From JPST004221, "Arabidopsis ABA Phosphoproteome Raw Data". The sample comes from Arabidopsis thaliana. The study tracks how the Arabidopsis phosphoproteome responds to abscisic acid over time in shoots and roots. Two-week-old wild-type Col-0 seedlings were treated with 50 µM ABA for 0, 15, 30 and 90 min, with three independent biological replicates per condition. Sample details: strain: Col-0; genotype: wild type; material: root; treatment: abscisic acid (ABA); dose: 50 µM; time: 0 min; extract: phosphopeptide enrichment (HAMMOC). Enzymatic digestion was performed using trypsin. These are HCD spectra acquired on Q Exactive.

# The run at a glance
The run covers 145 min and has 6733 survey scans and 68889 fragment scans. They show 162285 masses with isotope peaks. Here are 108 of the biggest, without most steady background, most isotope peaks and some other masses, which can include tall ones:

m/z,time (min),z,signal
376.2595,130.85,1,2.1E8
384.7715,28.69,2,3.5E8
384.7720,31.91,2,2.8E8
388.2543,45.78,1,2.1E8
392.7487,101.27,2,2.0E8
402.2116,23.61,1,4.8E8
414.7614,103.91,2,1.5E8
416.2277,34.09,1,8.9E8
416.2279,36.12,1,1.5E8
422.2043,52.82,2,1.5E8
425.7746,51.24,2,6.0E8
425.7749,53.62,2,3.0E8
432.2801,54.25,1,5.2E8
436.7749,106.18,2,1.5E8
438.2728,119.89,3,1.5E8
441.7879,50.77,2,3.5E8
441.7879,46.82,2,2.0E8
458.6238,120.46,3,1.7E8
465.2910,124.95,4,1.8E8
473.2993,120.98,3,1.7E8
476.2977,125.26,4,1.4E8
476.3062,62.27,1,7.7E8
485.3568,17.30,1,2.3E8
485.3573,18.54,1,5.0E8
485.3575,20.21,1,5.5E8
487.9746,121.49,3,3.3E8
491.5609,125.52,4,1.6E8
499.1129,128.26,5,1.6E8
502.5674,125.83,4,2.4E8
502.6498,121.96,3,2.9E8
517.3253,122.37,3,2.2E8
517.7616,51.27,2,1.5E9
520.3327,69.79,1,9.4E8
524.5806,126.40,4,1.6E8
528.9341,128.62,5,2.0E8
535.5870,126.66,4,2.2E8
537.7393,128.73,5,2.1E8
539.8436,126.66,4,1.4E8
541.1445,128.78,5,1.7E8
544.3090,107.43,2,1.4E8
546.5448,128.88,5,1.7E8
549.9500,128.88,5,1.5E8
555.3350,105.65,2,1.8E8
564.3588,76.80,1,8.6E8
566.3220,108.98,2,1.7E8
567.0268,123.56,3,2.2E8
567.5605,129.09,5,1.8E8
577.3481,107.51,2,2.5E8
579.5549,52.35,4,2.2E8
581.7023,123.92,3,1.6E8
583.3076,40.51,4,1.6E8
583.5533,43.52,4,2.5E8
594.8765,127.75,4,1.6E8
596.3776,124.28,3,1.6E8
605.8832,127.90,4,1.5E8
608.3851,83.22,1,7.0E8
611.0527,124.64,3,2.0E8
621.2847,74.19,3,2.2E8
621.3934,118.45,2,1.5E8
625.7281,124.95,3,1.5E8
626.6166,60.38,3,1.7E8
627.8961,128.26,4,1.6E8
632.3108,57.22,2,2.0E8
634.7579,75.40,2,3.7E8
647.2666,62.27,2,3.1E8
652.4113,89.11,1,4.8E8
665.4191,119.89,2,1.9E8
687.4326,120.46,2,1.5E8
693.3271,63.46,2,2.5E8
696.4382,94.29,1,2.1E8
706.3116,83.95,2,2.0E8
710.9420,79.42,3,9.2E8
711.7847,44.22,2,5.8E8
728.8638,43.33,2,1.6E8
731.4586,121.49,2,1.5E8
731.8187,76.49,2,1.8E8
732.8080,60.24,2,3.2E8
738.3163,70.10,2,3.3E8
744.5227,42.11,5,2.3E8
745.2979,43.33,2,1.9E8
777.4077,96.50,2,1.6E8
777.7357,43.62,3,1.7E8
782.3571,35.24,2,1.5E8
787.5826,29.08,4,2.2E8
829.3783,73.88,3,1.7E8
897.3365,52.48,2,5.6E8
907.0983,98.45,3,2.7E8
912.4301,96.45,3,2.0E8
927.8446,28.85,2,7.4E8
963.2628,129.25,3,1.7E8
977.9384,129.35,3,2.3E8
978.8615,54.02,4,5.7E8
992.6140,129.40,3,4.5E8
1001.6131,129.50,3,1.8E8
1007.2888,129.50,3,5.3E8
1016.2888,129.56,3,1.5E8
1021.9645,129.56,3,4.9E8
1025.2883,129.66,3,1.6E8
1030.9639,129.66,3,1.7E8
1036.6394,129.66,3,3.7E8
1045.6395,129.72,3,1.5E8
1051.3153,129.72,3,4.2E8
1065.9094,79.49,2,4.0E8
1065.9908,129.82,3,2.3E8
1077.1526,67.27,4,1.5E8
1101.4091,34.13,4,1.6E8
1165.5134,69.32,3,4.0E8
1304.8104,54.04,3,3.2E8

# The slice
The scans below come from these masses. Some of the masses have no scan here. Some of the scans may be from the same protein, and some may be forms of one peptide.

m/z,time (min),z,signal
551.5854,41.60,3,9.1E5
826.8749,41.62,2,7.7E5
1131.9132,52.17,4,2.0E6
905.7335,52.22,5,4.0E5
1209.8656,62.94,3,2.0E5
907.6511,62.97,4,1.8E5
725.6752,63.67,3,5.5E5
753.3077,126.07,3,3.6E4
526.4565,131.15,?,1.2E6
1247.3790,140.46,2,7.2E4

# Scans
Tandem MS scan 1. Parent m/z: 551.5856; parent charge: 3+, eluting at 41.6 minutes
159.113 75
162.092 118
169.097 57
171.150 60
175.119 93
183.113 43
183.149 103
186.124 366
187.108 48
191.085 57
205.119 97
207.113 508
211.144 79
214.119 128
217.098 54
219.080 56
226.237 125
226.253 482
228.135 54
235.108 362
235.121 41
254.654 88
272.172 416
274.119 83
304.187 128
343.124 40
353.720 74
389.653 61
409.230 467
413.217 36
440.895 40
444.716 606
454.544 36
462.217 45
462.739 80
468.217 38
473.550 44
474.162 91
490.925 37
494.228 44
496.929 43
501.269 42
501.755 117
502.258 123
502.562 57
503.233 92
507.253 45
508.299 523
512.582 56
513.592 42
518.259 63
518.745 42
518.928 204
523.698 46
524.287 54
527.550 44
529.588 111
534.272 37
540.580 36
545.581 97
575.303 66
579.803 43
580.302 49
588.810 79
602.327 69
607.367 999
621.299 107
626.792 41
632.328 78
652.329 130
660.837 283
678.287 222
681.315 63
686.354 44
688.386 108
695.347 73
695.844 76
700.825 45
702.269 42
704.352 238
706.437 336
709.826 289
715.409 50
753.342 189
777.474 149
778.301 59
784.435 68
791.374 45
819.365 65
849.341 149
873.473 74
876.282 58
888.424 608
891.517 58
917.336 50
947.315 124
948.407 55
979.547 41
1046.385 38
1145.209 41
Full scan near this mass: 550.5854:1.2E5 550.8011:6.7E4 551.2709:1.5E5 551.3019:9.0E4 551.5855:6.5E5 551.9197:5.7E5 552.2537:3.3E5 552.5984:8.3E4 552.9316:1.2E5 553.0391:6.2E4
Interpretation: FSGSES(ph)SNAVVVHPR (60%); else FSGSESS(ph)NAVVVHPR (35%)
Protein: Receptor protein kinase TMK1 (TMK1, P43298)
What each peak is, taking the likeliest candidate: 175.119: y1 | 205.119: y3++ | 207.113: a2 | 217.098: b2-H2O | 235.108: b2 | 235.121: int(HP) | 254.654: y4++ | 272.172: y2 | 274.119: b3-H2O | 304.187: y5++ | 353.720: y6++ | 409.230: y3 | 454.544: y12+++ | 473.550: y13+++ | 502.562: y14+++ | 508.299: y4 | 518.928: prec-H3PO4+++ | 524.287: y10-H3PO4++ | 545.581: prec-H2O+++ | 588.810: y11-H3PO4++ | 607.367: y5 | 632.328: y12-H3PO4++ | 660.837: y13-H3PO4++ | 681.315: y12++ | 700.825: y13-H2O++ | 704.352: y14-H3PO4++ | 706.437: y6 | 709.826: y13++ | 753.342: y14++ | 777.474: y7 | 778.301: b8-H3PO4 | 849.341: b9-H3PO4 | 876.282: b8 | 891.517: y8 | 947.315: b9 | 948.407: b10-H3PO4 | 1046.385: b10
Another precursor seems to contribute: LNNAILAEDK (2+), giving 228.135: b2 | 413.217: b4 | 462.217: y4 | 575.303: y5 | 688.386: y6 | 873.473: y8

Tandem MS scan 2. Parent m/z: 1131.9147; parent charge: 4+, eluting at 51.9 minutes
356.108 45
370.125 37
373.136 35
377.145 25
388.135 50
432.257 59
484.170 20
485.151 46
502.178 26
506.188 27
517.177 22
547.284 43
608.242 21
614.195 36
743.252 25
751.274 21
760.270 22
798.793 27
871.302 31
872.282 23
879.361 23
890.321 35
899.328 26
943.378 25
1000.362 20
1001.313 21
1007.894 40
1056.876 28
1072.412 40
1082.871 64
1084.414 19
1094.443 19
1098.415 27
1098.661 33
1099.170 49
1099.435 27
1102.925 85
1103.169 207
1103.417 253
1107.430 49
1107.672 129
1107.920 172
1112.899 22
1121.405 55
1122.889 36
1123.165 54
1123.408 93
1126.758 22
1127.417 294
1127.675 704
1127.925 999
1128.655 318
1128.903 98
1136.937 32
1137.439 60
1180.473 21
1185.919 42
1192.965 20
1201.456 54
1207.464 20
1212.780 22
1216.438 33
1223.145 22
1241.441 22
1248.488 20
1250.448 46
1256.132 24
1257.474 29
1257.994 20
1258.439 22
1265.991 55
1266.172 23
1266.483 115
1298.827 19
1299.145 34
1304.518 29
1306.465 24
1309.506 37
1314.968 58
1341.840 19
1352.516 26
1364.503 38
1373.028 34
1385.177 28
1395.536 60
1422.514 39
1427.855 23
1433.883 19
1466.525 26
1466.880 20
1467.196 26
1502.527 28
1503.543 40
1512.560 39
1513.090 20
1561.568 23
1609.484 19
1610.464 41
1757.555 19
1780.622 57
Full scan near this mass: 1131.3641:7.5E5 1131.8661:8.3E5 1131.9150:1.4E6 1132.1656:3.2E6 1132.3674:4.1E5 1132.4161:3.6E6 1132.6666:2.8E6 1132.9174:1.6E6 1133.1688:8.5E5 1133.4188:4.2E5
Interpretation: QDEEEEEEEEKDYDVEEEEEEEEGHADS(ph)EEEDDKER (99%)
Protein: hypothetical protein (AT9943_LOCUS22208, A0A7G2FGY0)
What each peak is: 356.108: b3-NH3 | 370.125: int(EEE-H2O) | 373.136: b3 | 388.135: int(EEE) | 432.257: y3 | 484.170: b4-H2O | 485.151: b4-NH3 | 502.178: b4 | 517.177: int(EEEE) | 547.284: y4 | 614.195: b5-NH3 | 751.274: b12-H2O++ | 760.270: b6 | 798.793: y13++ | 871.302: b7-H2O | 872.282: b7-NH3 | 890.321: b14-H2O++ | 899.328: b14++ | 943.378: y16-H3PO4++ | 1001.313: b8-NH3 | 1007.894: y17-H3PO4++ | 1056.876: y17++ | 1072.412: y18-H3PO4++ | 1107.430: prec-H3PO4++++ | 1107.672: prec-H3PO4++++ isotope | 1107.920: prec-H3PO4++++ 2nd isotope | 1112.899: y18-NH3++ | 1121.405: y18++ | 1126.758: y27+++ | 1127.417: prec-H2O++++ | 1127.675: prec-H2O++++ isotope | 1127.925: prec-H2O++++ 2nd isotope | 1136.937: y19-H3PO4++ | 1137.439: y19-H3PO4++ isotope | 1185.919: y19++ | 1201.456: y20-H3PO4++ | 1212.780: y29+++ | 1216.438: y9 | 1241.441: y20-H2O++ | 1250.448: y20++ | 1258.439: b10-H2O | 1265.991: y21-H3PO4++ | 1266.483: y21-H3PO4++ isotope | 1298.827: y31+++ | 1304.518: y11-H3PO4 | 1306.465: y21-NH3++ | 1314.968: y21++ | 1341.840: y32+++ | 1364.503: y22++ | 1373.028: y23-H3PO4++ | 1427.855: y34+++ | 1502.527: b12-NH3 | 1503.543: y24++ | 1780.622: b14-NH3

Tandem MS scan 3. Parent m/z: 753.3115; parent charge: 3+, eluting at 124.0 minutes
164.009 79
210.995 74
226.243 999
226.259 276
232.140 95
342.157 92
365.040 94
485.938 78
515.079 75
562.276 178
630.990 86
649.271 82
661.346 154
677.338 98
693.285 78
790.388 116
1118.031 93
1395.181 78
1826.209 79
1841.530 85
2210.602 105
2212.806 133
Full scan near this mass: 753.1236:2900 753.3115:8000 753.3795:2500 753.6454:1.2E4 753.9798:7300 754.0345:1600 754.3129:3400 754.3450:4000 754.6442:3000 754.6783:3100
Interpretation: no peptide assigned

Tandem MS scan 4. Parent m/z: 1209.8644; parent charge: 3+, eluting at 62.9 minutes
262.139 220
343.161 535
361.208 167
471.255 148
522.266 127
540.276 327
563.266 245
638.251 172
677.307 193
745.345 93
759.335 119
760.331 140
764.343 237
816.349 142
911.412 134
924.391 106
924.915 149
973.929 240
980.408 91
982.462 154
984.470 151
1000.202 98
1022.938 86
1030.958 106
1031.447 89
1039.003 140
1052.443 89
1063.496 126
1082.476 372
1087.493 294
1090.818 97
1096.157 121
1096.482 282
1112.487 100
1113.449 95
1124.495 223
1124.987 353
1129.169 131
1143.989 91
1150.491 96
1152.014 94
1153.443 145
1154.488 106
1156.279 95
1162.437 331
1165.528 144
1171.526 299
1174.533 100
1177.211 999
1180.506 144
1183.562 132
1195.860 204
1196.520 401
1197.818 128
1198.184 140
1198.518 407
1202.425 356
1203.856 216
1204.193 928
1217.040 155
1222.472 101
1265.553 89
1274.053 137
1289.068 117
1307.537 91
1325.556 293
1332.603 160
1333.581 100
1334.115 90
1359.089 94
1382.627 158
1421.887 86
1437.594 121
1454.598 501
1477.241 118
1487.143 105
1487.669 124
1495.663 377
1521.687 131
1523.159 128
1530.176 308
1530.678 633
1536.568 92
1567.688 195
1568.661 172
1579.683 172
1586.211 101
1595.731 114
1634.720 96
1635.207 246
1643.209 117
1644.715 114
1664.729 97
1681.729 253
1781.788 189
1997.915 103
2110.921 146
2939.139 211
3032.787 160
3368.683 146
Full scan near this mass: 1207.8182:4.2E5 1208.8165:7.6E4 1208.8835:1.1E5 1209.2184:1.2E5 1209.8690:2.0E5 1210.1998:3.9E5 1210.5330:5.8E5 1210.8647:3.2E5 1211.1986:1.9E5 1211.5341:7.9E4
Interpretation: DQVKS(ph)PETSTQVHNSEVNIEENGNFSNSDVDK (99%)
Protein: Protein CHROMATIN REMODELING 20 (ATRX, F4HW51)
What each peak is: 262.139: y2 | 343.161: b3 | 361.208: y3 | 471.255: b4 | 540.276: b5-H3PO4 | 563.266: y5 | 638.251: b5 | 677.307: y6 | 759.335: b13++ | 764.343: y7 | 816.349: b14++ | 911.412: y8 | 924.391: b16++ | 973.929: b17++ | 1030.958: b18++ | 1052.443: b9 | 1082.476: y10 | 1087.493: b19++ | 1124.495: y20++ | 1124.987: y20++ isotope | 1152.014: b20++ | 1165.528: y21-NH3++ | 1171.526: y31+++ | 1177.211: prec-H3PO4+++ | 1183.562: b11-H3PO4 | 1196.520: y11 | 1203.856: prec-H2O+++ | 1204.193: prec-NH3+++ | 1307.537: y12-H2O | 1325.556: y12 | 1359.089: b24++ | 1382.627: y25++ | 1437.594: y13-NH3 | 1454.598: y13 | 1487.143: y27-NH3++ | 1495.663: y27++ | 1530.176: y28-H3PO4++ | 1530.678: y28-H3PO4++ isotope | 1567.688: y14 | 1634.720: b30-H3PO4++ | 1643.209: y29++ | 1681.729: y15 | 2110.921: y19

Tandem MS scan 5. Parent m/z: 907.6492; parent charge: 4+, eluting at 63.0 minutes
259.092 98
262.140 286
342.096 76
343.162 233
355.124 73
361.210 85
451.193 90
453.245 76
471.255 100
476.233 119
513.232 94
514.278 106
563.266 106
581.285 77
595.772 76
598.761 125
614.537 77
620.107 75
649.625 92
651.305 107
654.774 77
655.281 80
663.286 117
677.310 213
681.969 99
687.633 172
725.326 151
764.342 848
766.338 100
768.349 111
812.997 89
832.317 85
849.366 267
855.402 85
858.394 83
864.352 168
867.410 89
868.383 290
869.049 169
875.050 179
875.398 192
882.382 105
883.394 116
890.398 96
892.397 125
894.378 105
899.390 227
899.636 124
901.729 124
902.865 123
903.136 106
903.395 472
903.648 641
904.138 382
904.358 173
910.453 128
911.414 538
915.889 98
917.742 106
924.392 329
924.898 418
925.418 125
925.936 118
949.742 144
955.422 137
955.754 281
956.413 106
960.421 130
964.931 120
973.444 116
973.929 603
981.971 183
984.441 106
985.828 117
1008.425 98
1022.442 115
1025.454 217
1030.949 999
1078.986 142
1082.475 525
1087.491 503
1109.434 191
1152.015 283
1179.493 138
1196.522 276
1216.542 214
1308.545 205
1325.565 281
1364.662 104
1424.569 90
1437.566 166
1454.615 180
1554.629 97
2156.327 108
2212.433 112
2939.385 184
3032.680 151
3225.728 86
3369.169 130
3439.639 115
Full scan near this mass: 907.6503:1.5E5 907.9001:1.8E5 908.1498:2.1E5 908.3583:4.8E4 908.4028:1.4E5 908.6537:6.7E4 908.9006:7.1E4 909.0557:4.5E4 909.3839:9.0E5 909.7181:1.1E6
Same neutral mass as scan 4, in a different charge state and at about the same time. Shared peaks include that scan's y5, y6, y7, y8, y10, y11, y12 and y13.
Interpretation: DQVKS(ph)PETSTQVHNSEVNIEENGNFSNSDVDK (95%)
Protein: Protein CHROMATIN REMODELING 20 (ATRX, F4HW51)
What each peak is: 259.092: int(EE) | 262.140: y2 | 343.162: b3 | 361.210: y3 | 453.245: b4-H2O | 471.255: b4 | 476.233: y4 | 513.232: y9++ | 563.266: y5 | 598.761: y11++ | 649.625: b17+++ | 654.774: y12-NH3++ | 655.281: y12-NH3++ isotope | 663.286: y12++ | 677.310: y6 | 687.633: b18+++ | 725.326: b19+++ | 764.342: y7 | 768.349: b20+++ | 849.366: b22+++ | 864.352: b7 | 867.410: b8-H3PO4 | 868.383: b23+++ | 875.398: b16-H3PO4++ | 882.382: y16-NH3++ | 894.378: y8-NH3 | 903.136: prec-H2O++++ | 903.395: prec-NH3++++ | 903.648: prec-NH3++++ isotope | 911.414: y8 | 915.889: b16-NH3++ | 924.392: b16++ | 924.898: b16++ isotope | 955.422: y17++ | 964.931: b17-H2O++ | 973.929: b17++ | 981.971: b18-H3PO4++ | 984.441: b26+++ | 1008.425: y9-NH3 | 1022.442: b27+++ | 1025.454: y9 | 1030.949: b18++ | 1078.986: b19-NH3++ | 1082.475: y10 | 1087.491: b19++ | 1152.015: b20++ | 1179.493: y11-NH3 | 1196.522: y11 | 1216.542: b21++ | 1308.545: y12-NH3 | 1325.565: y12 | 1437.566: y13-NH3 | 1454.615: y13

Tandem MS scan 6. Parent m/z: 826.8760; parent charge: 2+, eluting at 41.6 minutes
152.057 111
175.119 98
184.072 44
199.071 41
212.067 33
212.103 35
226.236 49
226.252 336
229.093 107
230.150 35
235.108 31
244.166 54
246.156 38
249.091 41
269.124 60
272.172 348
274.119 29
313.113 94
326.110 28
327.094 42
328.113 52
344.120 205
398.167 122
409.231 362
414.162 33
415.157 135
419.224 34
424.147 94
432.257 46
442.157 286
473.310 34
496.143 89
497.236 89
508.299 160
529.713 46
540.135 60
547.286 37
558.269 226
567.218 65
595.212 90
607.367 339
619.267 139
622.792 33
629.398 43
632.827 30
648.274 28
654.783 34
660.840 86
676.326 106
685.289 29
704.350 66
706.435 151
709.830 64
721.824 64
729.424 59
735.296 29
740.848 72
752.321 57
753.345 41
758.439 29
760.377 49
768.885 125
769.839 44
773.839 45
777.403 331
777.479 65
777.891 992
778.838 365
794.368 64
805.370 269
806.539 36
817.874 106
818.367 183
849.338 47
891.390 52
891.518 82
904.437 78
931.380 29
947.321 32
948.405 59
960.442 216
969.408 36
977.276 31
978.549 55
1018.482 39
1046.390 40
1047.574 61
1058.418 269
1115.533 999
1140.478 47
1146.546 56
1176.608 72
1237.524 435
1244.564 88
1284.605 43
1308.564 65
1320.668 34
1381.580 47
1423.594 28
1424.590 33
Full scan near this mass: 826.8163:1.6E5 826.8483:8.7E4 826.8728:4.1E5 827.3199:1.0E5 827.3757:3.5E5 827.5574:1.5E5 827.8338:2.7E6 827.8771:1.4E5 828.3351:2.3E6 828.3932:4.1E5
Interpretation: FSGSES(ph)SNAVVVHPR (75%); else FSGS(ph)ESSNAVVVHPR (20%)
Protein: Receptor protein kinase TMK1 (TMK1, P43298)
What each peak is, taking the likeliest candidate: 175.119: y1 | 235.108: b2 | 272.172: y2 | 274.119: b3-H2O | 409.231: y3 | 508.299: y4 | 607.367: y5 | 660.840: y13-H3PO4++ | 704.350: y14-H3PO4++ | 706.435: y6 | 709.830: y13++ | 753.345: y14++ | 777.479: y7 | 777.891: prec-H3PO4++ | 817.874: prec-H2O++ | 818.367: prec-NH3++ | 849.338: b9-H3PO4 | 891.518: y8 | 947.321: b9 | 948.405: b10-H3PO4 | 978.549: y9 | 1046.390: b10 | 1047.574: y10-H3PO4 | 1146.546: b12-H3PO4 | 1176.608: y11-H3PO4 | 1320.668: y13-H3PO4 | 1381.580: b13

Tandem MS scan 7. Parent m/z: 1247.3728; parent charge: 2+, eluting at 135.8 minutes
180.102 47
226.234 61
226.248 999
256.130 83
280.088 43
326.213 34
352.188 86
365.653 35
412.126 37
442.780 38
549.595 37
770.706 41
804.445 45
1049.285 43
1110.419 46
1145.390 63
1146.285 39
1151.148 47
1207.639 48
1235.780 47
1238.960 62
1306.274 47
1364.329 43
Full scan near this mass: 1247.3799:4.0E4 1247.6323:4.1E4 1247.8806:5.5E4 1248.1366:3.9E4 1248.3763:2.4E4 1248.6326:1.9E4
Interpretation: unidentified

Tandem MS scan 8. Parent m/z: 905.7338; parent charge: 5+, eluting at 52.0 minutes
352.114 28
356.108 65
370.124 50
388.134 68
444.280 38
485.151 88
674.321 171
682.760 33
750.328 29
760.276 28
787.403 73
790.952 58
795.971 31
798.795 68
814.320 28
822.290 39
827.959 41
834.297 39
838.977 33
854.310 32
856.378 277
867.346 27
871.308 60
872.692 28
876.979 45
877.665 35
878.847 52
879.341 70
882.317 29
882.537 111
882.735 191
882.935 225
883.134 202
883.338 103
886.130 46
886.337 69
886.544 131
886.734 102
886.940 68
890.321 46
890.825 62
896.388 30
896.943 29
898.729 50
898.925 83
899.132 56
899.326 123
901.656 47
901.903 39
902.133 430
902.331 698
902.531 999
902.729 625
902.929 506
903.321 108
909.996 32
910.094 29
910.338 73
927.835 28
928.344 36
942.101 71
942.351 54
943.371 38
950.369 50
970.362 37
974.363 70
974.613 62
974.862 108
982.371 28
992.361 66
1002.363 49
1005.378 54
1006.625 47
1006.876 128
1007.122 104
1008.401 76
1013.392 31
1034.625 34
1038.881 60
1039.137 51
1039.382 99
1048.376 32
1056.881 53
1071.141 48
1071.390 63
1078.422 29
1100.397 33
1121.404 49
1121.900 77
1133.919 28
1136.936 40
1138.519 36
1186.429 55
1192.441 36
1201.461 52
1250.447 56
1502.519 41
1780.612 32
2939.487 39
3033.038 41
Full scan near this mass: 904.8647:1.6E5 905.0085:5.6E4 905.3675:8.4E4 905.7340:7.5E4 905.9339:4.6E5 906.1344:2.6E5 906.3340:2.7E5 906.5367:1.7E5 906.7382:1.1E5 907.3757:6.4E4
Same neutral mass as scan 2, at another charge and at about the same time. The peaks in common include scan 2's b14++, y13++, y17++, y18++ and y20++.
Interpretation: QDEEEEEEEEKDYDVEEEEEEEEGHADS(ph)EEEDDKER (90%)
Protein: hypothetical protein (AT9943_LOCUS22208, A0A7G2FGY0)
What each peak is: 356.108: b3-NH3 | 370.124: int(EEE-H2O) | 388.134: int(EEE) | 485.151: b4-NH3 | 790.952: y19+++ | 798.795: y13++ | 814.320: y14-H3PO4++ | 854.310: y14-H2O++ | 871.308: b7-H2O | 876.979: y21+++ | 878.847: y15-H3PO4++ | 886.130: prec-H3PO4^5 | 886.337: prec-H3PO4^5 isotope | 886.544: prec-H3PO4^5 2nd isotope | 890.321: b14-H2O++ | 890.825: b14-NH3++ | 899.326: b14++ | 902.133: prec-H2O^5 | 902.331: prec-NH3^5 | 902.531: prec-NH3^5 isotope | 902.729: prec-NH3^5 2nd isotope | 902.929: prec-NH3^5 3rd isotope | 909.996: y22+++ | 910.338: y22+++ isotope | 927.835: y15++ | 928.344: y15++ isotope | 943.371: y16-H3PO4++ | 992.361: y16++ | 1013.392: b16++ | 1048.376: y17-NH3++ | 1056.881: y17++ | 1121.404: y18++ | 1121.900: y18++ isotope | 1133.919: b18-NH3++ | 1136.936: y19-H3PO4++ | 1201.461: y20-H3PO4++ | 1250.447: y20++ | 1502.519: b12-NH3 | 1780.612: b14-NH3

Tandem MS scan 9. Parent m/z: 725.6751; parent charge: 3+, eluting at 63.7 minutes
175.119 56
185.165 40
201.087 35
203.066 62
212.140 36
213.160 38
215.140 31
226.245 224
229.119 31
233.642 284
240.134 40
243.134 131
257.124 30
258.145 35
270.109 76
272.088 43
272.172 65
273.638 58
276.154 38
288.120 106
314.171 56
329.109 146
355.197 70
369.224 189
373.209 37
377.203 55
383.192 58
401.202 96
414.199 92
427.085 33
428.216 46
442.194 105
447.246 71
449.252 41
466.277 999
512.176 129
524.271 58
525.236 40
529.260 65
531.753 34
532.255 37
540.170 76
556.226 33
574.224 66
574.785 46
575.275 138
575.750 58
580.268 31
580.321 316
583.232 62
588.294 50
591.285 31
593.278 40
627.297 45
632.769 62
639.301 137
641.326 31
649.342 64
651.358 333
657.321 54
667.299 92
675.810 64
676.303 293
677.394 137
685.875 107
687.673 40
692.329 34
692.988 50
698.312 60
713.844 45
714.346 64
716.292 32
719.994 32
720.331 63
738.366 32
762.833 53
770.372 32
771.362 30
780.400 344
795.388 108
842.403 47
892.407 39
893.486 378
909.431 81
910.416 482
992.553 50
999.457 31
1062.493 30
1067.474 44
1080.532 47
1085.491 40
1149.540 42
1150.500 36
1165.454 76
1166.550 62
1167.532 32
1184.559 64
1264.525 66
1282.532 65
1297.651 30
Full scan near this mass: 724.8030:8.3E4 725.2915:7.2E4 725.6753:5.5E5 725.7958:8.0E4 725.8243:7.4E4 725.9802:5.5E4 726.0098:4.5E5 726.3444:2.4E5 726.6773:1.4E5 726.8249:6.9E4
Interpretation: ESAIQQGGAS(ph)SSVLEANPPPR (70%); else ESAIQQGGASS(ph)SVLEANPPPR (25%)
Protein: Membrane protein of ER body-like protein (MEBL, Q8LPT3)
What each peak is, taking the likeliest candidate: 175.119: y1 | 185.165: int(VL-CO) | 201.087: int(EA) | 213.160: int(VL) | 215.140: int(LE-CO) | 233.642: y4++ | 243.134: int(LE) | 257.124: int(QQ) | 270.109: b3-H2O | 272.172: y2 | 288.120: b3 | 314.171: int(LEA) | 369.224: y3 | 373.209: a4 | 383.192: b4-H2O | 401.202: b4 | 428.216: int(LEAN) | 447.246: y8++ | 449.252: y4-NH3 | 466.277: y4 | 529.260: b5 | 580.321: y5 | 651.358: y6 | 657.321: b6 | 714.346: b7 | 719.994: prec-NH3+++ | 720.331: prec-NH3+++ isotope | 771.362: b8 | 780.400: y7 | 842.403: b9 | 893.486: y8 | 992.553: y9 | 1085.491: b12-H3PO4 | 1165.454: b12-H2O | 1184.559: b13-H3PO4 | 1264.525: b13-H2O | 1282.532: b13 | 1297.651: b14-H3PO4

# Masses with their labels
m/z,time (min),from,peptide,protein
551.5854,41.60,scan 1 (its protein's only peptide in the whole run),FSGSES(ph)SNAVVVHPR (site uncertain),TMK1 (rests on one peptide)
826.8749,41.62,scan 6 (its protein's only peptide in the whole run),FSGSES(ph)SNAVVVHPR (site uncertain),TMK1 (rests on one peptide)
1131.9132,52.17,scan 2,QDEEEEEEEEKDYDVEEEEEEEEGHADS(ph)EEEDDKER,hypothetical protein (A0A7G2FGY0)
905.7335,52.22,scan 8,QDEEEEEEEEKDYDVEEEEEEEEGHADS(ph)EEEDDKER,hypothetical protein (A0A7G2FGY0)
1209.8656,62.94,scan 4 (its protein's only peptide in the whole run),DQVKS(ph)PETSTQVHNSEVNIEENGNFSNSDVDK,ATRX (rests on one peptide)
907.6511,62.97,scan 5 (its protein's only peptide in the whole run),DQVKS(ph)PETSTQVHNSEVNIEENGNFSNSDVDK,ATRX (rests on one peptide)
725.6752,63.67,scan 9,ESAIQQGGAS(ph)SSVLEANPPPR (site uncertain),MEBL
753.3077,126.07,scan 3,unknown,-
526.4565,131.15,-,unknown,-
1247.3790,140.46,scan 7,unknown,-